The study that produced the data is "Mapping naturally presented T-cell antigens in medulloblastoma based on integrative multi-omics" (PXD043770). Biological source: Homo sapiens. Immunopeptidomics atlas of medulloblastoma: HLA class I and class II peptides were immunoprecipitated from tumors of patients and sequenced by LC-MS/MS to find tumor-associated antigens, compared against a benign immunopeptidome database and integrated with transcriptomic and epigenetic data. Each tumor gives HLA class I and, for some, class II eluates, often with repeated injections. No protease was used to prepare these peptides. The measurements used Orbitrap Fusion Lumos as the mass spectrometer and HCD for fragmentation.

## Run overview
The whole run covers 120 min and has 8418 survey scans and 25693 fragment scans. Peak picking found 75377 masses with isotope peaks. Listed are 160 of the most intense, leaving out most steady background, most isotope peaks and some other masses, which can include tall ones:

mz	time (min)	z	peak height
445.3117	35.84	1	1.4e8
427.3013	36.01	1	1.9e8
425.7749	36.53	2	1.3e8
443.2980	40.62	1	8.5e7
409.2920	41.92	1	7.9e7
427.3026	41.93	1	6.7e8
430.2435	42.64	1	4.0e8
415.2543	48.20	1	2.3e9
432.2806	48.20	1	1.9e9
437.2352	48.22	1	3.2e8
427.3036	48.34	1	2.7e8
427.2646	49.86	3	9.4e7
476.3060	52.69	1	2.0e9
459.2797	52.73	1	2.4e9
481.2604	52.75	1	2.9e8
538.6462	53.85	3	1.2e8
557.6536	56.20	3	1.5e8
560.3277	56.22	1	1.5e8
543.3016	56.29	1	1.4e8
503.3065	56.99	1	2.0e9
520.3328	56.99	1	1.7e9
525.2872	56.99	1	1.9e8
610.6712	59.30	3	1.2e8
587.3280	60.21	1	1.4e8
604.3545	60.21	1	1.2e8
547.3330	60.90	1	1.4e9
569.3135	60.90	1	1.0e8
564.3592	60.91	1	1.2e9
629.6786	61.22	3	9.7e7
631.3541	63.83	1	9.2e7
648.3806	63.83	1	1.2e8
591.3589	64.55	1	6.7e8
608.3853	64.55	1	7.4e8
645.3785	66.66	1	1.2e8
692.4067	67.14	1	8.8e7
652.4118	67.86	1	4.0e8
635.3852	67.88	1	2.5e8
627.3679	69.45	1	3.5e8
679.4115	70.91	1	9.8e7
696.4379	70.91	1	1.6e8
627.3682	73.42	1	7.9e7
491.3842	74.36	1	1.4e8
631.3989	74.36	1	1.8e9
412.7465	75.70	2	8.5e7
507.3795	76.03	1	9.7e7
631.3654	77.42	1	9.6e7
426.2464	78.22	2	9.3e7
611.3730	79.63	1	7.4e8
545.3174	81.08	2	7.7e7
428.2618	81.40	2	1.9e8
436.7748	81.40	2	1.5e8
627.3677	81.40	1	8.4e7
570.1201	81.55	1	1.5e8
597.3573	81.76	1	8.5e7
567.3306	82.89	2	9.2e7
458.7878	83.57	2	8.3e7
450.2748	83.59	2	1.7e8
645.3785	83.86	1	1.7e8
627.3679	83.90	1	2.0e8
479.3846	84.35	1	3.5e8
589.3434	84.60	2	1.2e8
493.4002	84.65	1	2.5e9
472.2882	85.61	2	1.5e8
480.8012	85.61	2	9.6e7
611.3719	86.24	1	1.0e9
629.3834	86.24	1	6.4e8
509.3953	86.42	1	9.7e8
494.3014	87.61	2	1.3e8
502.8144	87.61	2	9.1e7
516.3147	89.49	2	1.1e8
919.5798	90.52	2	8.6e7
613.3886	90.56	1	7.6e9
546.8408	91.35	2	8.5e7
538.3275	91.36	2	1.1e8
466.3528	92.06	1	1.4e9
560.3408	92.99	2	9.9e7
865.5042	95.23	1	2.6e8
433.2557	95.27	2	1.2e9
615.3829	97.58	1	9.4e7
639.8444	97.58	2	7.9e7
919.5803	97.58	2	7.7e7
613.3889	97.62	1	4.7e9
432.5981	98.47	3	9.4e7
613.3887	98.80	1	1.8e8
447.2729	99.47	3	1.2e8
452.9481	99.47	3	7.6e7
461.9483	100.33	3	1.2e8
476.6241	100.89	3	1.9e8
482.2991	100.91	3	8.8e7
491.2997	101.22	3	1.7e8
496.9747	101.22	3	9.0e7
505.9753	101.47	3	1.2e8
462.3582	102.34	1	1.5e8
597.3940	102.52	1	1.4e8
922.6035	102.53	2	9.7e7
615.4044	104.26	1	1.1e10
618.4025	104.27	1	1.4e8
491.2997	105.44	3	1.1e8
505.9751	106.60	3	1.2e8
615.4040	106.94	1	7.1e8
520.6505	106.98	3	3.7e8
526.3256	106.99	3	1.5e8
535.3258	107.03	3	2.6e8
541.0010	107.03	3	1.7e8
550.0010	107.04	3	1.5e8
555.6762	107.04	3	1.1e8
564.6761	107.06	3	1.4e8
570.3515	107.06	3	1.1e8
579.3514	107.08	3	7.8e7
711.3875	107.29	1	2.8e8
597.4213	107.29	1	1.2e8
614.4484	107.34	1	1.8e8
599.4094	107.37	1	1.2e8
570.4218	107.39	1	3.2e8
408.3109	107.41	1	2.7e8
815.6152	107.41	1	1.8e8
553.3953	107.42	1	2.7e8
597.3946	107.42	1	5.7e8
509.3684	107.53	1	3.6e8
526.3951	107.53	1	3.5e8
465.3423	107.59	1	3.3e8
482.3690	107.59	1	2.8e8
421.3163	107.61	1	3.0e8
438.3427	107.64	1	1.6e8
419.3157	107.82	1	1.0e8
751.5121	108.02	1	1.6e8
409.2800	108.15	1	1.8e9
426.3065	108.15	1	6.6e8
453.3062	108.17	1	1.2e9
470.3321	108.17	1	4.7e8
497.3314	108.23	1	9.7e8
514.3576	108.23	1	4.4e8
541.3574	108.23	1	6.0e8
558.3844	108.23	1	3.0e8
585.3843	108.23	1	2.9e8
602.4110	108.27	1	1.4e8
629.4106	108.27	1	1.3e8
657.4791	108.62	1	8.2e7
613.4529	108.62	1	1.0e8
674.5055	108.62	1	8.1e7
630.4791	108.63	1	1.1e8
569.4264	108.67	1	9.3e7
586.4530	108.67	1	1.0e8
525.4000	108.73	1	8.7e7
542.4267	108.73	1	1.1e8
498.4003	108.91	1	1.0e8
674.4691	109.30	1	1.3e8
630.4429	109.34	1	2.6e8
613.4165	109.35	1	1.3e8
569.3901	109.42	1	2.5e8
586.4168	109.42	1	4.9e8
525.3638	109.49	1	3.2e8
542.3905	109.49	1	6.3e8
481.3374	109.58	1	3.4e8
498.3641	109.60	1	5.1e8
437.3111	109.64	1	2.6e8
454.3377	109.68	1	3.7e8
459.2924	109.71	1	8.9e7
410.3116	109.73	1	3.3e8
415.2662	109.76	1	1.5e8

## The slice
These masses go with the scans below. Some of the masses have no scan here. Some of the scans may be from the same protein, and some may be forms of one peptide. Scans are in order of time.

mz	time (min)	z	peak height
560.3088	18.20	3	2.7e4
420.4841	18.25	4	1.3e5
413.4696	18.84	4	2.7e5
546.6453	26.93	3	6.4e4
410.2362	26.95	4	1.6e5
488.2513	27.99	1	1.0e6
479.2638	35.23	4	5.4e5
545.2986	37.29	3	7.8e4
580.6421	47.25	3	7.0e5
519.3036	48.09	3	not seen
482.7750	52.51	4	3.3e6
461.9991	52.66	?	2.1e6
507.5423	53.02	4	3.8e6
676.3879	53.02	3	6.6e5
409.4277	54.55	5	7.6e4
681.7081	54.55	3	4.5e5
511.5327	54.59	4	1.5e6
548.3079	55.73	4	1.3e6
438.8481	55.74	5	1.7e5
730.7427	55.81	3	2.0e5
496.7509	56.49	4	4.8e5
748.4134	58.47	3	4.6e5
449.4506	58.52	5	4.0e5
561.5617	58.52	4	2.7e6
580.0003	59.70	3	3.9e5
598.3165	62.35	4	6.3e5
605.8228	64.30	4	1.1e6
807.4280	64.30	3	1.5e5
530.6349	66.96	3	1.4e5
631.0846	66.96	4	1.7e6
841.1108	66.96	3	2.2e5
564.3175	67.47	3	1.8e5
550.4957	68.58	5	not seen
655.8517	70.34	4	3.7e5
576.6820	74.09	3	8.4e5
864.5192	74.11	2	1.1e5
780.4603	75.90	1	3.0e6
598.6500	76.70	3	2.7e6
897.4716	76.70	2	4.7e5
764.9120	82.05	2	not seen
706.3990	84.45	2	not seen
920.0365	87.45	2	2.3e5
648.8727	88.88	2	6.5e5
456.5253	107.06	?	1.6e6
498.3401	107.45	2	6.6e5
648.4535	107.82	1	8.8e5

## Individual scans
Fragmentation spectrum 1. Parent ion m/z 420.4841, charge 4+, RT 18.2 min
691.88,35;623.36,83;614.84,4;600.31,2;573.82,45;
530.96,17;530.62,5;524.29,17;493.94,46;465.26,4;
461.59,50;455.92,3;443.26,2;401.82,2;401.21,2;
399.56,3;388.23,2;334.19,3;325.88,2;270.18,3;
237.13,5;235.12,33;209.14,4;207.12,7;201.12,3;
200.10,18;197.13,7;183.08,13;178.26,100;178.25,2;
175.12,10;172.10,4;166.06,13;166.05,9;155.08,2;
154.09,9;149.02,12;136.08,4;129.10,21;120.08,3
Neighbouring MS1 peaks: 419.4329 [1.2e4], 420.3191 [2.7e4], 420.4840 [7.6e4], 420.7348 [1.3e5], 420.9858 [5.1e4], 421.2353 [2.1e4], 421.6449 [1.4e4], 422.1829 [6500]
Fragment matches: 175.12 = y1 +R, 401.21 = y3 +PE, 600.31 = y5 +QA, 524.29 = y8^2 +YKR, 573.82 = y9^2 +V, 623.36 = y10^2 +V, 691.88 = y11^2 +H, 461.59 = y11^3, 493.94 = y12^3 +P, 200.10 = b2 +AQ, 614.84 = y10-17^2, 183.08 = b2-17, 207.12 = internal PH-28, 209.14 = internal HV-28, 235.12 = internal PH, 237.13 = internal HV, 334.19 = internal PHV, 136.08 = Y immonium
Sequence: AQPHVVYKRQAPER
Confidence in the match: 99%
Source protein: A disintegrin and metalloproteinase with thrombospondin motifs 7 (ADAMTS7, Q9UKP4)

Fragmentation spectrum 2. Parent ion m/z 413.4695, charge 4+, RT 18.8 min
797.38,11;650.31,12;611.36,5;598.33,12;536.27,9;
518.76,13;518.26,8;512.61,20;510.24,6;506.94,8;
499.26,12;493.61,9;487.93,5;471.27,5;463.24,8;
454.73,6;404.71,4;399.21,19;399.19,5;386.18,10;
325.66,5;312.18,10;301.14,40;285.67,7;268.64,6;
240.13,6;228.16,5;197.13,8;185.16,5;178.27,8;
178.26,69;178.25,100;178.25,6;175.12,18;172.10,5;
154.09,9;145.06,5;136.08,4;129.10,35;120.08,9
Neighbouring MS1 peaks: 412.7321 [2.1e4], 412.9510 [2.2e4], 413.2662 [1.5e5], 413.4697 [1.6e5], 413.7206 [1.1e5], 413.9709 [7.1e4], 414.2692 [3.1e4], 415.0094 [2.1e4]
Fragment matches: 175.12 = y1 +R, 312.18 = y2 +H, 399.21 = y3 +S, 536.27 = y4 +H, 268.64 = y4^2, 650.31 = y5 +N, 325.66 = y5^2, 797.38 = y6 +F, 399.19 = y6^2, 463.24 = y7^2 +K, 493.61 = y12^3, 512.61 = y13^3 +G, 386.18 = b4, 499.26 = b5 +L, 598.33 = b6 +V, 518.26 = y4-18, 454.73 = y7-17^2, 518.76 = y8-17^2, 145.06 = a2, 471.27 = a5, 120.08 = F immonium
Sequence: DGGRLVQKFNHSHR
Confidence in the match: 99%
Source protein: NSFL1 cofactor p47 (NSFL1C, Q9UNZ2)

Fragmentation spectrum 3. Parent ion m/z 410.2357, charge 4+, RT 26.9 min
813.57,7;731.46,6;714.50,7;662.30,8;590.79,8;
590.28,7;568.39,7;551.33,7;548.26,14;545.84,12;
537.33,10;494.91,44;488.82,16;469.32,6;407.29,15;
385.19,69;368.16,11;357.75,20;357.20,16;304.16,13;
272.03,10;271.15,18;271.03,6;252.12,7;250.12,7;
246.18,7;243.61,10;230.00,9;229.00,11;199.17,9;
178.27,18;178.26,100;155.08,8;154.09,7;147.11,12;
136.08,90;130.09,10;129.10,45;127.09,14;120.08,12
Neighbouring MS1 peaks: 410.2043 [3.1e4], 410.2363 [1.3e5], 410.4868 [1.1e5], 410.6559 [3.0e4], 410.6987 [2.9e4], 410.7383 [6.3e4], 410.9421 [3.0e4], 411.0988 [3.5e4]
Fragment matches: 147.11 = y1 +K, 246.18 = y2 +V, 714.50 = y6, 357.75 = y6^2, 813.57 = y7 +V, 407.29 = y7^2, 488.82 = y8^2 +Y, 545.84 = y9^2 +N, 271.15 = b2 +RN, 385.19 = b3 +N, 548.26 = b4 +Y, 662.30 = b5 +N, 129.10 = y1-18, 130.09 = y1-17, 537.33 = y9-17^2, 368.16 = b3-17, 357.20 = a3, 469.32 = internal IRAK, 136.08 = Y immonium
Sequence: RNNYNYVIRAKVK
Confidence in the match: 99%
Source protein: Secreted frizzled-related protein 3 (FRZB, Q92765)

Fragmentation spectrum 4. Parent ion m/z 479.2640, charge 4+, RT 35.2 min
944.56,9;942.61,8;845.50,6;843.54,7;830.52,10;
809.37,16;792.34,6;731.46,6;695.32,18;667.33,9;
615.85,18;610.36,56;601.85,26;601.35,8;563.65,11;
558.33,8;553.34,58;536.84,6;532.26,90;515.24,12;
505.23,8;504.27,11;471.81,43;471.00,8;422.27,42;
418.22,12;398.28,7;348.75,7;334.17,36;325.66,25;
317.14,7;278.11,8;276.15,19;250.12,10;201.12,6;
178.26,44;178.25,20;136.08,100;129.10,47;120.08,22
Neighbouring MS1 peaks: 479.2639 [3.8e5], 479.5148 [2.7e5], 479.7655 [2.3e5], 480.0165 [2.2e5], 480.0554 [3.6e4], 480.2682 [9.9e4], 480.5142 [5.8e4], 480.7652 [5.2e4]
Fragment matches: 276.15 = y2 +KE, 843.54 = y7, 422.27 = y7^2, 942.61 = y8 +V, 471.81 = y8^2, 553.34 = y9^2 +Y, 610.36 = y10^2 +N, 418.22 = b3 +FRN, 532.26 = b4 +N, 695.32 = b5 +Y, 809.37 = b6 +N, 601.85 = y10-17^2, 515.24 = b4-17, 792.34 = b6-17, 504.27 = a4, 667.33 = a5, 250.12 = internal NY-28, 278.11 = internal NY, 120.08 = F immonium, 136.08 = Y immonium
Sequence: FRNNYNYVIRAKVKE
Confidence in the match: 99%
Source protein: Secreted frizzled-related protein 3 (FRZB, Q92765)

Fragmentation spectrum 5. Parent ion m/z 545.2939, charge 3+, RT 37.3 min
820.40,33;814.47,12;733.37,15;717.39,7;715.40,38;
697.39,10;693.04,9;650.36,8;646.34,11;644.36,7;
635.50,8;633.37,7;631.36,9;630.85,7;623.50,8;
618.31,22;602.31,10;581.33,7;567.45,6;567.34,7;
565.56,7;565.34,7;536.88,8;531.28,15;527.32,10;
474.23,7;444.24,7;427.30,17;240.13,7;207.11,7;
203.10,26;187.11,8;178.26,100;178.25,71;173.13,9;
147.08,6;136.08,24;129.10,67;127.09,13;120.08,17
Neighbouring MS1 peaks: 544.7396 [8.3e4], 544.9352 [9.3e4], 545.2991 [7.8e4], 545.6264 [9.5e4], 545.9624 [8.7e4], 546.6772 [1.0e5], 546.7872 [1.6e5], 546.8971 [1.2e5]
Fragment matches: no assignments
Sequence: not identified

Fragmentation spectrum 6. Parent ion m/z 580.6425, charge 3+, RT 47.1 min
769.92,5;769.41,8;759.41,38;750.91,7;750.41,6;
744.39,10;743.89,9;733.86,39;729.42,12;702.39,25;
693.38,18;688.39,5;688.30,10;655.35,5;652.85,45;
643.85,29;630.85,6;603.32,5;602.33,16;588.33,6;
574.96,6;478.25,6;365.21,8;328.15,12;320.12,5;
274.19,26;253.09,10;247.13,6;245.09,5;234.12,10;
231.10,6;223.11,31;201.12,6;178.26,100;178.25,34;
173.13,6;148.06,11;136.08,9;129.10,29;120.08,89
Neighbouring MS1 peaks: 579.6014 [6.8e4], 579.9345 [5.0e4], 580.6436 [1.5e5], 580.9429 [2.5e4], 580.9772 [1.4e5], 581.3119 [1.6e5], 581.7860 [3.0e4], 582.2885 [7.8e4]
Fragment matches: 223.11 = y2 +FG, 602.33 = b10^2, 652.85 = b11^2 +T, 702.39 = b12^2 +V, 759.41 = b13^2 +N, 320.12 = y3-17, 643.85 = b11-18^2, 693.38 = b12-18^2, 750.41 = b13-18^2, 574.96 = p-17^3, 173.13 = internal TV-28, 201.12 = internal TV, 120.08 = F immonium, 136.08 = Y immonium, 750.91 = b13-18^2 M+1
Sequence: VKKLYHSEAFTVNFG
Confidence in the match: 90%
Source protein: Alpha-1-antitrypsin (SERPINA1, P01009)

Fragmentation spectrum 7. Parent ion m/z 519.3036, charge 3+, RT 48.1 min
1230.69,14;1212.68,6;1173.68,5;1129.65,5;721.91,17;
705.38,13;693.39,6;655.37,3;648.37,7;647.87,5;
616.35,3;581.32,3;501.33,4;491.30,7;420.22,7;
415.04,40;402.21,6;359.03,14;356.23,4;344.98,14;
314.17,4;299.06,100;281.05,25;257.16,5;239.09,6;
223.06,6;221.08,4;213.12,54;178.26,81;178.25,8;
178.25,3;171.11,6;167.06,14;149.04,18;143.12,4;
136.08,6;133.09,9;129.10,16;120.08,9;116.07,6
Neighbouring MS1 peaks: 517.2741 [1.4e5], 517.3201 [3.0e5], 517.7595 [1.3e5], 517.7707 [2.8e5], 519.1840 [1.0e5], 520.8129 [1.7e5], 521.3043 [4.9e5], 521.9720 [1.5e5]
Fragment matches: 116.07 = y1 +P, 213.12 = y2 +P, 314.17 = y3 +T, 693.39 = y13^2, 721.91 = y14^2 +G, 171.11 = b2 +LG, 143.12 = a2, 136.08 = Y immonium
Sequence: LGGQYLRVGKAVTPP
Confidence in the match: 90%
Source protein: Poly(U)-binding-splicing factor PUF60 (PUF60, Q9UHX1)

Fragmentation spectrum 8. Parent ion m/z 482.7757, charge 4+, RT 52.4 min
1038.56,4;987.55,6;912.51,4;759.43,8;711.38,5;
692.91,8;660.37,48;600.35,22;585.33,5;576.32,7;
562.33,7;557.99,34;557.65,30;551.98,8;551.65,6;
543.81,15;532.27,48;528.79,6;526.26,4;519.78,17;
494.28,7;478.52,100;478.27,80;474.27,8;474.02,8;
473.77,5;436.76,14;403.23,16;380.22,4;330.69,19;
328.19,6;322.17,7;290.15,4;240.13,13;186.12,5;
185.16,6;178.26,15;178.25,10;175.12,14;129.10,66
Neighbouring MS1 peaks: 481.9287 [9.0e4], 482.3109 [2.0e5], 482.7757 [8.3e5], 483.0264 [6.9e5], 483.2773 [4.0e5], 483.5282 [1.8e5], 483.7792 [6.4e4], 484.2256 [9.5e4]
Fragment matches: 175.12 = y1 +R, 290.15 = y2 +D, 403.23 = y3 +L, 532.27 = y4 +E, 660.37 = y5 +K, 330.69 = y5^2, 759.43 = y6 +V, 380.22 = y6^2, 436.76 = y7^2 +L, 987.55 = y8 +D, 494.28 = y8^2, 543.81 = y9^2 +V, 600.35 = y10^2 +I, 692.91 = y12^2 +GK, 557.65 = y15^3 +GTQ, 528.79 = b10^2, 585.33 = b11^2 +L, 322.17 = y5-17^2, 240.13 = b2-18, 526.26 = b5-18, 711.38 = b7-18, 1038.56 = b10-18, 519.78 = b10-18^2, 576.32 = b11-18^2, 478.27 = p-18^4, 478.52 = p-17^4, 186.12 = internal KG, 328.19 = internal IVD, 557.99 = y15^3 M+1
Sequence: EKGTQGKIVDLVKELDR
Confidence in the match: 99%
Source protein: Alpha-1-antitrypsin (SERPINA1, P01009)

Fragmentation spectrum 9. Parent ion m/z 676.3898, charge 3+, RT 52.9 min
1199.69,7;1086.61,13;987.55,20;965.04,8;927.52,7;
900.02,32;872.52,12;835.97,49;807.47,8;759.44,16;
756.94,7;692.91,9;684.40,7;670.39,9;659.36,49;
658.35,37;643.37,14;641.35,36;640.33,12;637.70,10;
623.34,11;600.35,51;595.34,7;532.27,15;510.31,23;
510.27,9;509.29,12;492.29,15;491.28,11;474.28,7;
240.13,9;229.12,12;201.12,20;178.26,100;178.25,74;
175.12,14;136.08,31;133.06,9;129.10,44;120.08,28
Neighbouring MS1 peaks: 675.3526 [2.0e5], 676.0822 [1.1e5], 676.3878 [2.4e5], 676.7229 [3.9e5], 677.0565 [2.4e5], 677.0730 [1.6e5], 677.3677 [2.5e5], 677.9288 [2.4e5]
Relative to scan 8, the neutral mass is about 99.07 Da heavier. Shared peaks include that scan's y1, y4, y6, y8, y10^2 and y12^2.
Fragment matches: 175.12 = y1 +R, 532.27 = y4 +ELD, 759.44 = y6 +VK, 872.52 = y7 +L, 987.55 = y8 +D, 1086.61 = y9 +V, 1199.69 = y10 +I, 600.35 = y10^2, 692.91 = y12^2 +GK, 756.94 = y13^2 +Q, 807.47 = y14^2 +T, 835.97 = y15^2 +G, 900.02 = y16^2 +K, 643.37 = y17^3 +E, 229.12 = b2 +VE, 684.40 = b13^2, 201.12 = a2, 670.39 = p-18^3
Sequence: VEKGTQGKIVDLVKELDR
Confidence in the match: 99%
Source protein: Alpha-1-antitrypsin (SERPINA1, P01009)

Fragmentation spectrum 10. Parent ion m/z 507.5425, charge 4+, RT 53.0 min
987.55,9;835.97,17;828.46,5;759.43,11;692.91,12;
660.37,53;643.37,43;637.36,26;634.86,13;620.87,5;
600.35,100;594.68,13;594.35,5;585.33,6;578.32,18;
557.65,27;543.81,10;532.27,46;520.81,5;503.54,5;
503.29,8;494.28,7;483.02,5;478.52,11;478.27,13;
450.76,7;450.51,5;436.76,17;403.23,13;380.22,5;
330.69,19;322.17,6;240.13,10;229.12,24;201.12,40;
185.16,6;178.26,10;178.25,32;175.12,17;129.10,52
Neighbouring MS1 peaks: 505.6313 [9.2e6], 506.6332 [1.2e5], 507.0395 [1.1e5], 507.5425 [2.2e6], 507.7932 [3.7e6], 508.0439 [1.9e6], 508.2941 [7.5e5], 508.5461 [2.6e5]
Same neutral mass as scan 9, in a different charge state and at about the same time. The peaks in common include that scan's y1, y4, y6, y8, y10^2, y12^2, y15^2 and y17^3.
Fragment matches: 175.12 = y1 +R, 403.23 = y3 +LD, 532.27 = y4 +E, 660.37 = y5 +K, 330.69 = y5^2, 759.43 = y6 +V, 380.22 = y6^2, 436.76 = y7^2 +L, 987.55 = y8 +D, 494.28 = y8^2, 543.81 = y9^2 +V, 600.35 = y10^2 +I, 692.91 = y12^2 +GK, 835.97 = y15^2 +GTQ, 557.65 = y15^3, 450.51 = y16^4 +K, 643.37 = y17^3 +E, 229.12 = b2 +VE, 322.17 = b6^2, 828.46 = b8 +GK, 520.81 = b10^2 +IV, 578.32 = b11^2 +D, 634.86 = b12^2 +L, 201.12 = a2, 503.29 = p-17^4, 450.76 = y16^4 M+1, 503.54 = p-17^4 M+1
Sequence: VEKGTQGKIVDLVKELDR
Confidence in the match: 99%
Source protein: Alpha-1-antitrypsin (SERPINA1, P01009)

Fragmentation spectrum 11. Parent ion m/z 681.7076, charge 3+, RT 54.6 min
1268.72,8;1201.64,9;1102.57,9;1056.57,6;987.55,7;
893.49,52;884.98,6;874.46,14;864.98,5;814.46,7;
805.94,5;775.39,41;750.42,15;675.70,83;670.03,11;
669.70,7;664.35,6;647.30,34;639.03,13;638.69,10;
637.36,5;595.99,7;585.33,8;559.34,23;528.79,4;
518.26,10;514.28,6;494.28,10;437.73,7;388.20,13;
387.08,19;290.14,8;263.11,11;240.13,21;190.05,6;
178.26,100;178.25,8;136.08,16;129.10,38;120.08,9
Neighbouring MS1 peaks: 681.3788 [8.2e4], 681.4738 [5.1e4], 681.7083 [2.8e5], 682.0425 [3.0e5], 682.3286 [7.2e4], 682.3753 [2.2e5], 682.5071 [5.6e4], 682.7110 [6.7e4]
Compared with scan 8, this peptide measures about 115.03 Da heavier. The peaks in common include scan 8's b10^2 and b11^2. Shifted by that mass, divided by the ion's charge: that scan's y1 to 290.14 (y2 here), y3 to 518.26 (y4 here), y4 to 647.30 (y5 here), y5 to 775.39 (y6 here), y5^2 to 388.20 (y6^2 here).
Fragment matches: 290.14 = y2 +RD, 518.26 = y4 +LD, 647.30 = y5 +E, 775.39 = y6 +K, 388.20 = y6^2, 874.46 = y7 +V, 437.73 = y7^2, 987.55 = y8 +L, 494.28 = y8^2, 1102.57 = y9 +D, 1201.64 = y10 +V, 750.42 = y13^2 +GKI, 814.46 = y14^2 +Q, 864.98 = y15^2 +T, 893.49 = y16^2 +G, 595.99 = y16^3, 638.69 = y17^3 +K, 1056.57 = b10, 528.79 = b10^2, 585.33 = b11^2 +L, 1268.72 = b12 +V, 805.94 = y14-17^2, 240.13 = b2-18, 675.70 = p-18^3, 639.03 = y17^3 M+1
Sequence: EKGTQGKIVDLVKELDRD
Confidence in the match: 99%
Source protein: Alpha-1-antitrypsin (SERPINA1, P01009)

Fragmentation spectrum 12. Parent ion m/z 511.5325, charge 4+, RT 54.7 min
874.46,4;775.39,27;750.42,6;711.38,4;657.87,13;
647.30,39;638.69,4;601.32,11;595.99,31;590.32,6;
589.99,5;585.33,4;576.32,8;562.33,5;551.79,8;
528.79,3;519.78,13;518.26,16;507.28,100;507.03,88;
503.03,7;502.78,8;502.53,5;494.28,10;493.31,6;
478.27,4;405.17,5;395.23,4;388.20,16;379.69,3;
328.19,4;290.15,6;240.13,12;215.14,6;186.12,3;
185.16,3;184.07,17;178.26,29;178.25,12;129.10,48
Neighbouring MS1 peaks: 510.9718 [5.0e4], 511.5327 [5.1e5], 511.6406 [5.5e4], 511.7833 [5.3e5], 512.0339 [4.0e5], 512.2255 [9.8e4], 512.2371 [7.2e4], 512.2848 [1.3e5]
Same neutral mass as scan 11, in a different charge state and at about the same time. Recurring here: scan 11's y5, y6, y6^2, y7, y8^2, y13^2, y16^3 and y17^3.
Fragment matches: 290.15 = y2 +RD, 405.17 = y3 +D, 518.26 = y4 +L, 647.30 = y5 +E, 775.39 = y6 +K, 388.20 = y6^2, 874.46 = y7 +V, 494.28 = y8^2 +L, 551.79 = y9^2 +D, 601.32 = y10^2 +V, 657.87 = y11^2 +I, 750.42 = y13^2 +GK, 595.99 = y16^3 +GTQ, 638.69 = y17^3 +K, 528.79 = b10^2, 585.33 = b11^2 +L, 379.69 = y6-17^2, 240.13 = b2-18, 711.38 = b7-18, 519.78 = b10-18^2, 576.32 = b11-18^2, 507.03 = p-18^4, 507.28 = p-17^4, 186.12 = internal KG, 328.19 = internal IVD
Sequence: EKGTQGKIVDLVKELDRD
Confidence in the match: 99%
Source protein: Alpha-1-antitrypsin (SERPINA1, P01009)

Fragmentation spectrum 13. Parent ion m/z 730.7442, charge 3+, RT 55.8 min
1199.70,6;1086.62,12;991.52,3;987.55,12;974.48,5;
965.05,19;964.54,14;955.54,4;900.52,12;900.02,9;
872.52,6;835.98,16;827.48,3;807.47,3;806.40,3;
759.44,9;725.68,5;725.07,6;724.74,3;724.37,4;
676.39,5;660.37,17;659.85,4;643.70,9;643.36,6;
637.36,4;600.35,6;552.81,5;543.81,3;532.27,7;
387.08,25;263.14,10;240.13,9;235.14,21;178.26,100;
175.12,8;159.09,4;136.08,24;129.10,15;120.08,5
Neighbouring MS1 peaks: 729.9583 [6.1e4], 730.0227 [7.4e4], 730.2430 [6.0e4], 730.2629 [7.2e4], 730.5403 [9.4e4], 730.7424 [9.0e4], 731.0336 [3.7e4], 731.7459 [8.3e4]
Relative to scan 9, the neutral mass is about 163.06 Da heavier. Recurring here: scan 9's y8, y9, y10, y10^2, y14^2, y15^2, y16^2 and y17^3.
Fragment matches: 175.12 = y1 +R, 532.27 = y4 +ELD, 660.37 = y5 +K, 759.44 = y6 +V, 872.52 = y7 +L, 987.55 = y8 +D, 1086.62 = y9 +V, 543.81 = y9^2, 1199.70 = y10 +I, 600.35 = y10^2, 807.47 = y14^2, 835.98 = y15^2 +G, 900.02 = y16^2 +K, 964.54 = y17^2 +E, 643.36 = y17^3, 676.39 = y18^3 +V, 263.14 = b2 +YV, 806.40 = b7, 991.52 = b9 +GK, 552.81 = b10^2 +I, 659.85 = b12^2 +VD, 955.54 = y17-18^2, 235.14 = a2, 724.74 = p-18^3, 725.07 = p-17^3, 136.08 = Y immonium, 643.70 = y17^3 M+1, 900.52 = y16^2 M+1, 965.05 = y17^2 M+1
Sequence: YVEKGTQGKIVDLVKELDR
Confidence in the match: 99%
Source protein: Alpha-1-antitrypsin (SERPINA1, P01009)

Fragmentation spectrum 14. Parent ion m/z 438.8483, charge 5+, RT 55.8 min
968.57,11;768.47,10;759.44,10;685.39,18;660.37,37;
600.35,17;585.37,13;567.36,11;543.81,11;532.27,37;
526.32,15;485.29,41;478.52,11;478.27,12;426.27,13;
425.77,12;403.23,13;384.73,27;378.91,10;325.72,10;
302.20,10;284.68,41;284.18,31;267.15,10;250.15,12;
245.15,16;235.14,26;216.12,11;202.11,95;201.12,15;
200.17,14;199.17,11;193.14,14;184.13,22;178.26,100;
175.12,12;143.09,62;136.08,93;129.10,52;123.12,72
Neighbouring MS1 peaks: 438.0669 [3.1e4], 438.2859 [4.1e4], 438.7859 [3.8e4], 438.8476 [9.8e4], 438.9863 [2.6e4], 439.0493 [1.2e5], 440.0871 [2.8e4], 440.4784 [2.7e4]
The same neutral mass as scan 13, in a different charge state and at about the same time. Recurring here: scan 13's y1, y4, y5, y6, y9^2 and y10^2.
Fragment matches: 175.12 = y1 +R, 403.23 = y3 +LD, 532.27 = y4 +E, 660.37 = y5 +K, 759.44 = y6 +V, 543.81 = y9^2 +VDL, 600.35 = y10^2 +I, 235.14 = a2, 136.08 = Y immonium
Sequence: YVEKGTQGKIVDLVKELDR
Confidence in the match: 90%
Source protein: Alpha-1-antitrypsin (SERPINA1, P01009)

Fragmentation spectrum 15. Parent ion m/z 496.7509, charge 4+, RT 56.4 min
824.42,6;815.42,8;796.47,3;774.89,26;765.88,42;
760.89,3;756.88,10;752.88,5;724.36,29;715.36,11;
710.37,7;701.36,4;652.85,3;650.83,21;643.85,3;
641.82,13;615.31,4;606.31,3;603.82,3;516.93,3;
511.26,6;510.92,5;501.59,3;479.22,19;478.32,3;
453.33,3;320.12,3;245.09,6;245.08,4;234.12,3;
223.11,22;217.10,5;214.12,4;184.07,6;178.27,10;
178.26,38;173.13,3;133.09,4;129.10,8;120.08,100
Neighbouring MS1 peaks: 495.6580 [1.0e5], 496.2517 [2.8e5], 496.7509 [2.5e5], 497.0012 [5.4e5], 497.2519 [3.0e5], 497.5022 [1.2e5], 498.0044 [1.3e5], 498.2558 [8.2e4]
Against scan 6, the neutral mass is about 244.07 Da heavier. The peaks in common include that scan's y2. Moved by the same mass, divided by the ion's charge: that scan's b10^2 to 724.36 (b12^2 here), b11^2 to 774.89 (b13^2 here), b12^2 to 824.42 (b14^2 here).
Fragment matches: 223.11 = y2 +FG, 756.88 = y13^2, 245.08 = b2 +ED, 615.31 = b10^2, 650.83 = b11^2 +A, 724.36 = b12^2 +F, 774.89 = b13^2 +T, 516.93 = b13^3, 824.42 = b14^2 +V, 320.12 = y3-17, 606.31 = b10-18^2, 641.82 = b11-18^2, 715.36 = b12-18^2, 765.88 = b13-18^2, 815.42 = b14-18^2, 214.12 = internal VN, 120.08 = F immonium
Sequence: EDVKKLYHSEAFTVNFG
Confidence in the match: 99%
Source protein: Alpha-1-antitrypsin (SERPINA1, P01009)

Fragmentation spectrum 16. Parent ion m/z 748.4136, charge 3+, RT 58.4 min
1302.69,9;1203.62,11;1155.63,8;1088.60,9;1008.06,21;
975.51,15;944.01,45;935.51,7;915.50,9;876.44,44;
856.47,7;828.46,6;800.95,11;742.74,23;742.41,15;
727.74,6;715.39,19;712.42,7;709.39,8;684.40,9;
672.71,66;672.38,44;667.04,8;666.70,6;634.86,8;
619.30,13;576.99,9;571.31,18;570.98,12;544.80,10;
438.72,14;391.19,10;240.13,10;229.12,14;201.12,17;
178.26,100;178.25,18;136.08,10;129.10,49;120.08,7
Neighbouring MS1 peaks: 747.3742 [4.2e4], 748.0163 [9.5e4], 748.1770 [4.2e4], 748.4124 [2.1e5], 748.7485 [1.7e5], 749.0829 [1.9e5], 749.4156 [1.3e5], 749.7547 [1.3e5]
Relative to scan 9, this peptide measures about 216.07 Da heavier. The peaks in common include that scan's b2 and b13^2. Shifted by that mass: that scan's y1 to 391.19 (y3 here), y6 to 975.51 (y8 here), y7 to 1088.60 (y9 here), y8 to 1203.62 (y10 here), y9 to 1302.69 (y11 here).
Fragment matches: 391.19 = y3 +RDT, 619.30 = y5 +LD, 876.44 = y7 +KE, 438.72 = y7^2, 975.51 = y8 +V, 1088.60 = y9 +L, 544.80 = y9^2, 1203.62 = y10 +D, 1302.69 = y11 +V, 800.95 = y14^2 +GKI, 915.50 = y16^2 +TQ, 944.01 = y17^2 +G, 1008.06 = y18^2 +K, 672.38 = y18^3, 715.39 = y19^3 +E, 229.12 = b2 +VE, 828.46 = b8, 1155.63 = b11 +IVD, 634.86 = b12^2 +L, 684.40 = b13^2 +V, 856.47 = y15-17^2, 935.51 = y17-17^2, 201.12 = a2, 742.41 = p-18^3, 742.74 = p-17^3, 672.71 = y18^3 M+1
Sequence: VEKGTQGKIVDLVKELDRDT
Confidence in the match: 99%
Source protein: Alpha-1-antitrypsin (SERPINA1, P01009)

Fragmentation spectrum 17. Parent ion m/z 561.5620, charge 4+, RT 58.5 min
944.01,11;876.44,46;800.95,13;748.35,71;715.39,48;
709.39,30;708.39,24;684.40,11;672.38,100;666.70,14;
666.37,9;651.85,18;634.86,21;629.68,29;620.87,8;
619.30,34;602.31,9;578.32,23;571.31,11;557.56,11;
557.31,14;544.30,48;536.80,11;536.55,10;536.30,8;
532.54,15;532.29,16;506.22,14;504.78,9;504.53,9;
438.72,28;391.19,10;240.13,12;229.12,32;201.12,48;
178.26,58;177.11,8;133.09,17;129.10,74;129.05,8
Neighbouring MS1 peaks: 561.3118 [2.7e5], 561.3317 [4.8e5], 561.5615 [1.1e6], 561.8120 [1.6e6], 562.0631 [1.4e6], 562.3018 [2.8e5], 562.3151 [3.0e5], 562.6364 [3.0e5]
Same neutral mass as scan 16, in a different charge state and at about the same time. Shared peaks include scan 16's y3, y5, y7, y7^2, y14^2, y17^2, y18^3 and y19^3.
Fragment matches: 391.19 = y3 +RDT, 506.22 = y4 +D, 619.30 = y5 +L, 748.35 = y6 +E, 876.44 = y7 +K, 438.72 = y7^2, 602.31 = y10^2 +DLV, 651.85 = y11^2 +V, 708.39 = y12^2 +I, 800.95 = y14^2 +GK, 944.01 = y17^2 +GTQ, 629.68 = y17^3, 672.38 = y18^3 +K, 504.53 = y18^4, 715.39 = y19^3 +E, 536.80 = y19^4, 229.12 = b2 +VE, 578.32 = b11^2, 634.86 = b12^2 +L, 684.40 = b13^2 +V, 201.12 = a2, 557.31 = p-17^4, 504.78 = y18^4 M+1, 557.56 = p-17^4 M+1
Sequence: VEKGTQGKIVDLVKELDRDT
Confidence in the match: 99%
Source protein: Alpha-1-antitrypsin (SERPINA1, P01009)

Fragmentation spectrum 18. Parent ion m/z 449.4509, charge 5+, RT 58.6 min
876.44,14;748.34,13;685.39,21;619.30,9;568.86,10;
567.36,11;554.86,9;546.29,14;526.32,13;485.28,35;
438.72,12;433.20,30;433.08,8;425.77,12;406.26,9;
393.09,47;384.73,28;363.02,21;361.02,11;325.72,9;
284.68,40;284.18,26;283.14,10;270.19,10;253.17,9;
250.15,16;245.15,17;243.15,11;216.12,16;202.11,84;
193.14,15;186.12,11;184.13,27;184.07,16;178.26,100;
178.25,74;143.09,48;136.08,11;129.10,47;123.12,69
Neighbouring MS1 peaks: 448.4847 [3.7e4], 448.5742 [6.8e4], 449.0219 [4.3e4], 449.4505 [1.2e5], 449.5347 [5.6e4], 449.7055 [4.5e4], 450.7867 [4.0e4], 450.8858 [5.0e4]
Same neutral mass as scan 17, in a different charge state and at about the same time. Recurring here: scan 17's y5, y6, y7 and y7^2.
Fragment matches: 619.30 = y5, 748.34 = y6 +E, 876.44 = y7 +K, 438.72 = y7^2
Sequence: VEKGTQGKIVDLVKELDRDT
Confidence in the match: 60%
Not ruled out: none of these [40%]
Source protein: Alpha-1-antitrypsin (SERPINA1, P01009), if the peptide is right

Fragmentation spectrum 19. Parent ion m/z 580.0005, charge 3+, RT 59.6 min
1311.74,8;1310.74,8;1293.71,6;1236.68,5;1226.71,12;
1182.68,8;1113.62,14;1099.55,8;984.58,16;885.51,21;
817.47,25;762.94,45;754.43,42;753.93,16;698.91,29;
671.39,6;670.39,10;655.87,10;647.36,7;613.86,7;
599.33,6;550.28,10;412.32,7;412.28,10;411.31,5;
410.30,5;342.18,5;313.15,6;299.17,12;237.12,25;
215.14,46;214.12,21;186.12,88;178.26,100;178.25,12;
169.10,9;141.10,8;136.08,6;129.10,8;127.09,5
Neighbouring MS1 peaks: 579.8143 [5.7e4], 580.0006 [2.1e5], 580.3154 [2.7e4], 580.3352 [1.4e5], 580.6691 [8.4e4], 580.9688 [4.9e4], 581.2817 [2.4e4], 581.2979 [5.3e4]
Fragment matches: 215.14 = y2 +PV, 670.39 = y6, 885.51 = y8 +SK, 984.58 = y9 +V, 1113.62 = y10 +E, 1226.71 = y11 +L, 613.86 = y11^2, 698.91 = y13^2 +GI, 762.94 = y14^2 +Q, 214.12 = b2 +NV, 342.18 = b3 +Q, 753.93 = y14-18^2, 754.43 = y14-17^2, 186.12 = a2, 299.17 = internal QGI
Sequence: NVQGILEVSKARDIPV
Confidence in the match: 99%
Source protein: ATP-dependent (S)-NAD(P)H-hydrate dehydratase (NAXD, Q8IW45)

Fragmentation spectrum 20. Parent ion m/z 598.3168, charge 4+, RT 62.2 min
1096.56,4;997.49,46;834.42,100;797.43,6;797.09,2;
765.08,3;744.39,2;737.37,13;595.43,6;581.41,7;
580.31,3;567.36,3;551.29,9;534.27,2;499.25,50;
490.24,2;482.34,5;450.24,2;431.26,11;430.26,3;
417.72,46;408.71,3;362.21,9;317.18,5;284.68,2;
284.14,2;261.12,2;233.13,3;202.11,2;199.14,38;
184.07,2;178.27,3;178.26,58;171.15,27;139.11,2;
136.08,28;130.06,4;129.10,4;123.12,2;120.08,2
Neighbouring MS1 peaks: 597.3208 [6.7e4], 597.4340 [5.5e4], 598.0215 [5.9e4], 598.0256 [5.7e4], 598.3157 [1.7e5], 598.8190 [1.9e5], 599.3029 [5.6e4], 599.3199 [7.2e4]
Fragment matches: 261.12 = y2 +NQ, 834.42 = y7, 997.49 = y8 +Y, 1096.56 = y9 +V, 199.14 = b2 +VV, 171.15 = a2, 120.08 = F immonium, 136.08 = Y immonium
Sequence: VVLDHCPAFRRVYLPYVTNQ
Confidence in the match: 80%
Not ruled out: none of these [20%]
Source protein: Rho guanine nucleotide exchange factor 19 (ARHGEF19, Q8IW93), if the peptide is right

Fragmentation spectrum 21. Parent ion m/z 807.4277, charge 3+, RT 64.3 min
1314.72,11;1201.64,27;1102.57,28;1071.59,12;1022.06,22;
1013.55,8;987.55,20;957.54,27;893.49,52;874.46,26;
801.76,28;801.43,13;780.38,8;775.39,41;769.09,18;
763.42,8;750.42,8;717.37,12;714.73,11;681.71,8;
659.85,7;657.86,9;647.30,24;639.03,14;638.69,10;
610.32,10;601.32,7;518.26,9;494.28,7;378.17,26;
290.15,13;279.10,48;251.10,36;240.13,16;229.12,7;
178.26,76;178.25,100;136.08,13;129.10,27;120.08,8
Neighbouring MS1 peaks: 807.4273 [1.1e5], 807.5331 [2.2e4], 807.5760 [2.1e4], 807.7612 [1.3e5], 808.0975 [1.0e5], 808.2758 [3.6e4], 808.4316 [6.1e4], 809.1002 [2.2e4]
Against scan 11, the neutral mass is about 377.16 Da heavier. Shared peaks include that scan's y6, y7, y8, y8^2, y9, y10, y13^2 and y16^2. Shifted by that mass, divided by the ion's charge: that scan's b10^2 to 717.37 (b13^2 here).
Fragment matches: 290.15 = y2 +RD, 518.26 = y4 +LD, 647.30 = y5 +E, 775.39 = y6 +K, 874.46 = y7 +V, 987.55 = y8 +L, 494.28 = y8^2, 1102.57 = y9 +D, 1201.64 = y10 +V, 601.32 = y10^2, 1314.72 = y11 +I, 657.86 = y11^2, 750.42 = y13^2 +GK, 893.49 = y16^2 +GTQ, 957.54 = y17^2 +K, 1022.06 = y18^2 +E, 681.71 = y18^3, 1071.59 = y19^2 +V, 714.73 = y19^3, 769.09 = y20^3 +Y, 279.10 = b2 +DY, 378.17 = b3 +V, 610.32 = b11^2, 659.85 = b12^2 +V, 717.37 = b13^2 +D, 251.10 = a2, 801.43 = p-18^3, 801.76 = p-17^3, 229.12 = internal VE, 136.08 = Y immonium
Sequence: DYVEKGTQGKIVDLVKELDRD
Confidence in the match: 99%
Source protein: Alpha-1-antitrypsin (SERPINA1, P01009)

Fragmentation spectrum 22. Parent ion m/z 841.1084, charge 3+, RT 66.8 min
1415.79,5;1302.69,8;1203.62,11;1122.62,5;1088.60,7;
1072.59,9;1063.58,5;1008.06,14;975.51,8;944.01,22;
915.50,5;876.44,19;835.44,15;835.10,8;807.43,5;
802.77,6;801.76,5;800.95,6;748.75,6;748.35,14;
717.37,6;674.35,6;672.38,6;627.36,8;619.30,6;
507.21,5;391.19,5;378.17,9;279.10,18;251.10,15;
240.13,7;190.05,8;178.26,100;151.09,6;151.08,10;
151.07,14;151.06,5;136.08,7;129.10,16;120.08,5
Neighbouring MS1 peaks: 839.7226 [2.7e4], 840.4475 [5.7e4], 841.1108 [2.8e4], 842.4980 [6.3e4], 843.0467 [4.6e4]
Against scan 21, this peptide measures about 101.04 Da heavier. Shared peaks include that scan's b2, b3 and b13^2. Shifted by that mass: scan 21's y2 to 391.19 (y3 here), y4 to 619.30 (y5 here), y5 to 748.35 (y6 here), y6 to 876.44 (y7 here), y7 to 975.51 (y8 here).
Fragment matches: 391.19 = y3 +RDT, 619.30 = y5 +LD, 748.35 = y6 +E, 876.44 = y7 +K, 975.51 = y8 +V, 1088.60 = y9 +L, 1203.62 = y10 +D, 1302.69 = y11 +V, 1415.79 = y12 +I, 800.95 = y14^2 +GK, 915.50 = y16^2 +TQ, 944.01 = y17^2 +G, 1008.06 = y18^2 +K, 1072.59 = y19^2 +E, 802.77 = y21^3 +YV, 279.10 = b2 +DY, 378.17 = b3 +V, 507.21 = b4 +E, 717.37 = b13^2, 1063.58 = y19-18^2, 251.10 = a2, 835.10 = p-18^3, 835.44 = p-17^3, 136.08 = Y immonium
Sequence: DYVEKGTQGKIVDLVKELDRDT
Confidence in the match: 99%
Source protein: Alpha-1-antitrypsin (SERPINA1, P01009)

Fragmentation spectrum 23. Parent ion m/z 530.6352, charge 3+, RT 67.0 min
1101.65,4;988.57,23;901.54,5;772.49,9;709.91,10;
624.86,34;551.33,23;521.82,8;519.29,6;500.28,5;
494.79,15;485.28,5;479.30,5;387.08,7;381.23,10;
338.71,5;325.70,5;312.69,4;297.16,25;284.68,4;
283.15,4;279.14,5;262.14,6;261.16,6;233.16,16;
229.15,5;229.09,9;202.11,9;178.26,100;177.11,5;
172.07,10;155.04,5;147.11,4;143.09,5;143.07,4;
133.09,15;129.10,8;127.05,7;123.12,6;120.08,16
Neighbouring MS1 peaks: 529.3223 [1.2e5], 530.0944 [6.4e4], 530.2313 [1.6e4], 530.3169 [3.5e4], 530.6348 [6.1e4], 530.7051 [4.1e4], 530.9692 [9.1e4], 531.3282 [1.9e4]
Fragment matches: 147.11 = y1 +K, 262.14 = y2 +D, 772.49 = y7, 901.54 = y8 +E, 988.57 = y9 +S, 494.79 = y9^2, 1101.65 = y10 +L, 551.33 = y10^2, 624.86 = y11^2 +F, 709.91 = y13^2 +GL, 172.07 = b2 +GN, 229.09 = b3 +G, 129.10 = y1-18, 155.04 = b2-17, 120.08 = F immonium
Sequence: GNGLFLSEGLKLVDK
Confidence in the match: 99%
Source protein: Alpha-1-antitrypsin (SERPINA1, P01009)

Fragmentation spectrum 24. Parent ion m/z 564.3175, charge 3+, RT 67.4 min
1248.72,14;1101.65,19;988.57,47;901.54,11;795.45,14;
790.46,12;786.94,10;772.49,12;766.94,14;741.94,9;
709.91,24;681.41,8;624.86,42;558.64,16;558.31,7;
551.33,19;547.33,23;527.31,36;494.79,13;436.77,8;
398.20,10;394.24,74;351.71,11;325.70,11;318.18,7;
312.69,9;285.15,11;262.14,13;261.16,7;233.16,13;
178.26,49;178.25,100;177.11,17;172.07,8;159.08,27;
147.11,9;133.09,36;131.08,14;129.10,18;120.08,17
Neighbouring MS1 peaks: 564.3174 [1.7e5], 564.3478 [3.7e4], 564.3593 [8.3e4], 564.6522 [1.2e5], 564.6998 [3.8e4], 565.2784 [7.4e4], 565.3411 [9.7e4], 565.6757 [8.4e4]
Relative to scan 23, this peptide measures about 101.05 Da heavier. The peaks in common include scan 23's y7, y8, y9, y9^2, y10, y10^2, y11^2 and y13^2.
Fragment matches: 147.11 = y1 +K, 262.14 = y2 +D, 772.49 = y7, 901.54 = y8 +E, 988.57 = y9 +S, 494.79 = y9^2, 1101.65 = y10 +L, 551.33 = y10^2, 1248.72 = y11 +F, 624.86 = y11^2, 681.41 = y12^2 +L, 709.91 = y13^2 +G, 766.94 = y14^2 +N, 795.45 = y15^2 +G, 159.08 = b2 +TG, 129.10 = y1-18, 786.94 = y15-17^2, 131.08 = a2, 558.31 = p-18^3, 558.64 = p-17^3, 172.07 = internal GN, 233.16 = internal LF-28, 261.16 = internal LF, 285.15 = internal NGL, 318.18 = internal GLF, 120.08 = F immonium
Sequence: TGNGLFLSEGLKLVDK
Confidence in the match: 99%
Source protein: Alpha-1-antitrypsin (SERPINA1, P01009)

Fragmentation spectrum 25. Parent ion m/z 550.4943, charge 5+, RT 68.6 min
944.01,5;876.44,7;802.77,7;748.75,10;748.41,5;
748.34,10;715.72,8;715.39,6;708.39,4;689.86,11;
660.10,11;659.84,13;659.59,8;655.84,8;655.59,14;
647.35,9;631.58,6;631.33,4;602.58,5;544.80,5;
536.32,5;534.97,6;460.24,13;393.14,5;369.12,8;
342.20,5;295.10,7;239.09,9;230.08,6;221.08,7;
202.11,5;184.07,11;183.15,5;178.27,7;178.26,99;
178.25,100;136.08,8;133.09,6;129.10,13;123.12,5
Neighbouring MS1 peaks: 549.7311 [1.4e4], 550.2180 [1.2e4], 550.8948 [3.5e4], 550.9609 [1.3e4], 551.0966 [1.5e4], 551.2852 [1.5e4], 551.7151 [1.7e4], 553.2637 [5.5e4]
Against scan 22, the neutral mass is about 227.13 Da heavier. The peaks in common include scan 22's y6, y7, y17^2 and y21^3.
Fragment matches: 748.34 = y6, 876.44 = y7 +K, 544.80 = y9^2 +LV, 708.39 = y12^2 +IVD, 944.01 = y17^2, 715.39 = y19^3 +EK, 802.77 = y21^3 +YV, 748.41 = b20^3, 136.08 = Y immonium, 715.72 = y19^3 M+1, 748.75 = b20^3 M+1
Sequence: INDYVEKGTQGKIVDLVKELDRDT
Confidence in the match: 90%
Source protein: Alpha-1-antitrypsin (SERPINA1, P01009)

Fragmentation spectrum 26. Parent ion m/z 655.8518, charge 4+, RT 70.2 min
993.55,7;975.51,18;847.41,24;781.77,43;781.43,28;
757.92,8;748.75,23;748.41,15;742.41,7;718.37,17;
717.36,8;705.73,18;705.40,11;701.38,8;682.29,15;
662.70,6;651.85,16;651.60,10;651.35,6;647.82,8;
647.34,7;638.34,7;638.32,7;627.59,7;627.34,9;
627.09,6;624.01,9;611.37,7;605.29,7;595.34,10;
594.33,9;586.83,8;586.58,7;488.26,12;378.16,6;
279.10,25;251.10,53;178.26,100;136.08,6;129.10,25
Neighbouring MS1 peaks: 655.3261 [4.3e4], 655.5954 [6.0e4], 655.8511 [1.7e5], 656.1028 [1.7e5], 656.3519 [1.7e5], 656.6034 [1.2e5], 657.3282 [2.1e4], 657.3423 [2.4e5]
Against scan 22, the neutral mass is about 99.07 Da heavier. The peaks in common include scan 22's b2, b3 and b13^2. Shifted by that mass, divided by the ion's charge: scan 22's y5 to 718.37 (y6 here), y6 to 847.41 (y7 here), y7 to 975.51 (y8 here), y17^2 to 993.55 (y18^2 here).
Fragment matches: 605.29 = y5, 718.37 = y6 +L, 847.41 = y7 +E, 975.51 = y8 +K, 488.26 = y8^2, 594.33 = y10^2 +LV, 651.85 = y11^2 +D, 701.38 = y12^2 +V, 757.92 = y13^2 +I, 993.55 = y18^2, 662.70 = y18^3, 705.40 = y19^3 +K, 748.41 = y20^3 +E, 781.43 = y21^3 +V, 627.09 = y22^4 +Y, 279.10 = b2 +DY, 378.16 = b3 +V, 717.36 = b13^2, 251.10 = a2, 651.35 = p-18^4, 651.60 = p-17^4, 136.08 = Y immonium, 627.34 = y22^4 M+1, 627.59 = y22^4 M+2, 705.73 = y19^3 M+1, 748.75 = y20^3 M+1, 781.77 = y21^3 M+1
Sequence: DYVEKGTQGKIVDLVKELDRDTV
Confidence in the match: 99%
Source protein: Alpha-1-antitrypsin (SERPINA1, P01009)

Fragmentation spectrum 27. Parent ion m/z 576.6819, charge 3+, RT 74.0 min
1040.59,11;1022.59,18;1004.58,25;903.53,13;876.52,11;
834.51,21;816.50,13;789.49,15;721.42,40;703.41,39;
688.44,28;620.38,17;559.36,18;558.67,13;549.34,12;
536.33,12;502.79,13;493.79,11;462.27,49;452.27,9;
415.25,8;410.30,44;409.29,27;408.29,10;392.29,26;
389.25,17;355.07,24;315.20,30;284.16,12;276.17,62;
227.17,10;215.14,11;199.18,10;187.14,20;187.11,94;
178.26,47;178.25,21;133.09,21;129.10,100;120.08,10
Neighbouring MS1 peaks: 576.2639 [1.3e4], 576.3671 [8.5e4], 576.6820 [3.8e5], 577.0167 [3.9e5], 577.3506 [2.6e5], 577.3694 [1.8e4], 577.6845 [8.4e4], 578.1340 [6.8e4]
Fragment matches: 187.11 = y2 +PA, 315.20 = y3 +K, 462.27 = y4 +F, 688.44 = y6 +LL, 789.49 = y7 +T, 876.52 = y8 +S, 1040.59 = b10, 549.34 = b5-18, 620.38 = b6-18, 721.42 = b7-18, 834.51 = b8-18, 1022.59 = b10-18, 389.25 = internal LFK, 415.25 = internal LSTL, 120.08 = F immonium
Sequence: EPIKVATLSTLLFKPA
Confidence in the match: 90%
Source protein: V-set and immunoglobulin domain-containing protein 4 (VSIG4, Q9Y279)

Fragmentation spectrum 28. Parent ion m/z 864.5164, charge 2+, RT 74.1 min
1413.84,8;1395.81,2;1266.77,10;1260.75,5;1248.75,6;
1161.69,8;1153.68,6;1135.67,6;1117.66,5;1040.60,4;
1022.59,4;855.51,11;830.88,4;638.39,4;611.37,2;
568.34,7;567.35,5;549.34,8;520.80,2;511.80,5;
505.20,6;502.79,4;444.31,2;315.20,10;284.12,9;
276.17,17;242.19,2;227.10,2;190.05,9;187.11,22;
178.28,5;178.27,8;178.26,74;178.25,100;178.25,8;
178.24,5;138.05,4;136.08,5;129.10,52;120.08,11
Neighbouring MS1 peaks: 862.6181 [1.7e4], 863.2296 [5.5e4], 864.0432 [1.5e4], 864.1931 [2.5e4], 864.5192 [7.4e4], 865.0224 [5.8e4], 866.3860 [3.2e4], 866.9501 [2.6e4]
The same neutral mass as scan 27, in a different charge state and at about the same time. Shared peaks include that scan's b10, y2 and y3.
Fragment matches: 187.11 = y2 +PA, 315.20 = y3 +K, 1161.69 = y11, 1260.75 = y12 +V, 227.10 = b2 +EP, 567.35 = b5 +IKV, 638.39 = b6 +A, 1040.60 = b10, 520.80 = b10^2, 1153.68 = b11 +L, 1266.77 = b12 +L, 1413.84 = b13 +F, 549.34 = b5-18, 1022.59 = b10-18, 511.80 = b10-18^2, 1135.67 = b11-18, 568.34 = b11-18^2, 1248.75 = b12-18, 1395.81 = b13-18, 855.51 = p-18^2, 120.08 = F immonium
Sequence: EPIKVATLSTLLFKPA
Confidence in the match: 99%
Source protein: V-set and immunoglobulin domain-containing protein 4 (VSIG4, Q9Y279)

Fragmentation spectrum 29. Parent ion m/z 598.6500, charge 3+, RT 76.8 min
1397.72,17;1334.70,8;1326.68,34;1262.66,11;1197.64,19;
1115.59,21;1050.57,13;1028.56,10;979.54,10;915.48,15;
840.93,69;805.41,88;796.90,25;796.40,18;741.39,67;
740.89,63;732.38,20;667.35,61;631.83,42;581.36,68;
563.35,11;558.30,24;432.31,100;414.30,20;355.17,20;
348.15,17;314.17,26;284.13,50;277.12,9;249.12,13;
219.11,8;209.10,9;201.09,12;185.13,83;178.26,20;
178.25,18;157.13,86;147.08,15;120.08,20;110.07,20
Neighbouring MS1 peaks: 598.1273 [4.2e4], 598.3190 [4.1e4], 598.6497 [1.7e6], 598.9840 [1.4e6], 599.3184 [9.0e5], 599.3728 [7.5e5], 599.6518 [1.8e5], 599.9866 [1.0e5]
Fragment matches: 147.08 = y1 +Q, 284.13 = y2 +H, 355.17 = y3 +A, 915.48 = y7, 1028.56 = y8 +L, 1115.59 = y9 +S, 558.30 = y9^2, 1262.66 = y10 +F, 631.83 = y10^2, 667.35 = y11^2 +A, 740.89 = y12^2 +F, 805.41 = y13^2 +E, 840.93 = y14^2 +A, 185.13 = b2 +LA, 314.17 = b3 +E, 1326.68 = b11, 732.38 = y12-17^2, 796.40 = y13-18^2, 796.90 = y13-17^2, 157.13 = a2, 201.09 = internal AE, 209.10 = internal AH, 219.11 = internal FA, 249.12 = internal EF-28, 277.12 = internal EF, 348.15 = internal AEF, 110.07 = H immonium, 120.08 = F immonium, 741.39 = y12^2 M+1
Sequence: LAEFAFSLYRQLAHQ
Confidence in the match: 99%
Source protein: Alpha-1-antitrypsin (SERPINA1, P01009)

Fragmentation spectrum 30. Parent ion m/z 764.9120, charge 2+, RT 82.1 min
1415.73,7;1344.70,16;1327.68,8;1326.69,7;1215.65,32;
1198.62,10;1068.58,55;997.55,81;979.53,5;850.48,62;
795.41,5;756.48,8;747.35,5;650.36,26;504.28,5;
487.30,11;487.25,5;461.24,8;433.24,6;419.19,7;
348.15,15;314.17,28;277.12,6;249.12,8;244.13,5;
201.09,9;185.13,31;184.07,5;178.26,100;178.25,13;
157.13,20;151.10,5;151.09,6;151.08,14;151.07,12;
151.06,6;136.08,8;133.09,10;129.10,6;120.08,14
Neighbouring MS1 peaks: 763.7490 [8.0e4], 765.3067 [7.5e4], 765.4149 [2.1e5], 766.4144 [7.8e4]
Against scan 29, the neutral mass is about 265.12 Da lighter. Shared peaks include scan 29's b2, b3 and b11. Shifted by that mass: that scan's y7 to 650.36 (y5 here), y9 to 850.48 (y7 here), y10 to 997.55 (y8 here).
Fragment matches: 487.30 = y4, 650.36 = y5 +Y, 850.48 = y7 +SL, 997.55 = y8 +F, 1068.58 = y9 +A, 1215.65 = y10 +F, 1344.70 = y11 +E, 1415.73 = y12 +A, 185.13 = b2 +LA, 314.17 = b3 +E, 461.24 = b4 +F, 1198.62 = b10, 1326.69 = b11 +Q, 979.53 = y8-18, 157.13 = a2, 433.24 = a4, 201.09 = internal AE, 249.12 = internal EF-28, 277.12 = internal EF, 348.15 = internal AEF, 419.19 = internal AEFA, 120.08 = F immonium, 136.08 = Y immonium, 1327.68 = b11 M+1
Sequence: LAEFAFSLYRQLA
Confidence in the match: 99%
Source protein: Alpha-1-antitrypsin (SERPINA1, P01009)

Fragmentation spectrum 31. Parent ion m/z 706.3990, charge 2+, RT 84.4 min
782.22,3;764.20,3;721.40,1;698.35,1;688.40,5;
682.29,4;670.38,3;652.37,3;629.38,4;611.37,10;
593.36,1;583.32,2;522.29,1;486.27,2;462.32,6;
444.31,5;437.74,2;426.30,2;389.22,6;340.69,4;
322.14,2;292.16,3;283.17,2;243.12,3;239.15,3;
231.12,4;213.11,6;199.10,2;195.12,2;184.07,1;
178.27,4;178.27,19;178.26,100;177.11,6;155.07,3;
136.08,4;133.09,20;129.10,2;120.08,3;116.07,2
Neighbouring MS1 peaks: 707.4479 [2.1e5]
Fragment matches: no assignments
Sequence: no peptide assigned

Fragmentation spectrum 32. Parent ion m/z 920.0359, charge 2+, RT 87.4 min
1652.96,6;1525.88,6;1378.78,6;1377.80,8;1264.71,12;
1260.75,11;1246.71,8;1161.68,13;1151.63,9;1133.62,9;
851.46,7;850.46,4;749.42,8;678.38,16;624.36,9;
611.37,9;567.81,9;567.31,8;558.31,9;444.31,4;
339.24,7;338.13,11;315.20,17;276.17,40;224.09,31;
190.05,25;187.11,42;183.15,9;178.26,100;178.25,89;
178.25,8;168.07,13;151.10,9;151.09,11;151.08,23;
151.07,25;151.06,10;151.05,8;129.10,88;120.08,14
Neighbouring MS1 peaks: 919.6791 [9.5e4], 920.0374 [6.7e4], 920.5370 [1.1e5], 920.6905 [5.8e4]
Relative to scan 27, this peptide measures about 111.03 Da heavier. Shared peaks include that scan's y2 and y3. Moved by the same mass: that scan's b10 to 1151.63 (b11 here).
Fragment matches: 187.11 = y2 +PA, 315.20 = y3 +K, 1161.68 = y11, 1260.75 = y12 +V, 338.13 = b3 +[Gln->pyro-Glu]-QEP, 678.38 = b6 +IKV, 749.42 = b7 +A, 850.46 = b8 +T, 1151.63 = b11 +LST, 1264.71 = b12 +L, 1377.80 = b13 +L, 1652.96 = b15 +FK, 1133.62 = b11-18, 567.31 = b11-18^2, 1246.71 = b12-18, 339.24 = internal PIK, 120.08 = F immonium, 567.81 = b11-18^2 M+1
Sequence: [Gln->pyro-Glu]-QEPIKVATLSTLLFKPA
Confidence in the match: 99%
Source protein: V-set and immunoglobulin domain-containing protein 4 (VSIG4, Q9Y279)

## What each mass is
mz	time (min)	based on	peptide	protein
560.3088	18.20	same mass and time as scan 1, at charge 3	AQPHVVYKRQAPER	ADAMTS7
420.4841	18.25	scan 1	AQPHVVYKRQAPER	ADAMTS7
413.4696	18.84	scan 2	DGGRLVQKFNHSHR	NSFL1C
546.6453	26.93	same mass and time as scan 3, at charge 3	RNNYNYVIRAKVK	FRZB
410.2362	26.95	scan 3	RNNYNYVIRAKVK	FRZB
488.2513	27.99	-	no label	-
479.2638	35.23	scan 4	FRNNYNYVIRAKVKE	FRZB
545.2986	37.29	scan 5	no label	-
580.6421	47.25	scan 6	VKKLYHSEAFTVNFG	SERPINA1
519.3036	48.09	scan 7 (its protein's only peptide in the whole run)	LGGQYLRVGKAVTPP	PUF60 (rests on one peptide)
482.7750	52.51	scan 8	EKGTQGKIVDLVKELDR	SERPINA1
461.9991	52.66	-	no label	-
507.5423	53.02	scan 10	VEKGTQGKIVDLVKELDR	SERPINA1
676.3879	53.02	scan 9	VEKGTQGKIVDLVKELDR	SERPINA1
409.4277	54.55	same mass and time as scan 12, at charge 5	EKGTQGKIVDLVKELDRD	SERPINA1
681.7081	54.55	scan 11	EKGTQGKIVDLVKELDRD	SERPINA1
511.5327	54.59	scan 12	EKGTQGKIVDLVKELDRD	SERPINA1
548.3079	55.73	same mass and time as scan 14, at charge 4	YVEKGTQGKIVDLVKELDR	SERPINA1
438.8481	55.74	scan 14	YVEKGTQGKIVDLVKELDR	SERPINA1
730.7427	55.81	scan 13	YVEKGTQGKIVDLVKELDR	SERPINA1
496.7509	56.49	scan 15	EDVKKLYHSEAFTVNFG	SERPINA1
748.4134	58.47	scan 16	VEKGTQGKIVDLVKELDRDT	SERPINA1
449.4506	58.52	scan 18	VEKGTQGKIVDLVKELDRDT (uncertain)	SERPINA1, if the peptide is right
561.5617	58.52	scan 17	VEKGTQGKIVDLVKELDRDT	SERPINA1
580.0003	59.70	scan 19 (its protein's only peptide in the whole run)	NVQGILEVSKARDIPV	NAXD (rests on one peptide)
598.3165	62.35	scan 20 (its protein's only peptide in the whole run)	VVLDHCPAFRRVYLPYVTNQ (uncertain)	ARHGEF19, if the peptide is right (rests on one peptide)
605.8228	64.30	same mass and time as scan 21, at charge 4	DYVEKGTQGKIVDLVKELDRD	SERPINA1
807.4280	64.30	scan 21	DYVEKGTQGKIVDLVKELDRD	SERPINA1
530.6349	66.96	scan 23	GNGLFLSEGLKLVDK	SERPINA1
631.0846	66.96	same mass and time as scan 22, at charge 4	DYVEKGTQGKIVDLVKELDRDT	SERPINA1
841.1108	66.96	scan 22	DYVEKGTQGKIVDLVKELDRDT	SERPINA1
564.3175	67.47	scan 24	TGNGLFLSEGLKLVDK	SERPINA1
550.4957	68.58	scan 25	INDYVEKGTQGKIVDLVKELDRDT	SERPINA1
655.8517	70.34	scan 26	DYVEKGTQGKIVDLVKELDRDTV	SERPINA1
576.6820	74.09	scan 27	EPIKVATLSTLLFKPA	VSIG4
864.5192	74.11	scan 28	EPIKVATLSTLLFKPA	VSIG4
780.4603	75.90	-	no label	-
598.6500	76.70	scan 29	LAEFAFSLYRQLAHQ	SERPINA1
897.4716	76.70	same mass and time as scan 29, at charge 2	LAEFAFSLYRQLAHQ	SERPINA1
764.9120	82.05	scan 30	LAEFAFSLYRQLA	SERPINA1
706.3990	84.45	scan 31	no label	-
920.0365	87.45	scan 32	[Gln->pyro-Glu]-QEPIKVATLSTLLFKPA	VSIG4
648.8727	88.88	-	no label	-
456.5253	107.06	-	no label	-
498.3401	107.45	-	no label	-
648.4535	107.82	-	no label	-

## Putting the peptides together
- Scans 3 and 4: 2 peptides of Secreted frizzled-related protein 3 (FRZB, Q92765). These scans cover residues 191-205 of its 325 residues.
- Scans 6, 8, 9, 10, 11, 12, 13, 14, 15, 16, 17, 21, 22, 23, 24, 25, 26, 29 and 30: 15 peptides of Alpha-1-antitrypsin (SERPINA1, P01009). These scans cover residues 54-68, 138-153, 156-172 and 181-205 of its 418 residues. Scan 18 may belong here too.
- Scans 27, 28 and 32: 2 peptides of V-set and immunoglobulin domain-containing protein 4 (VSIG4, Q9Y279). These scans cover residues 185-201 of its 399 residues.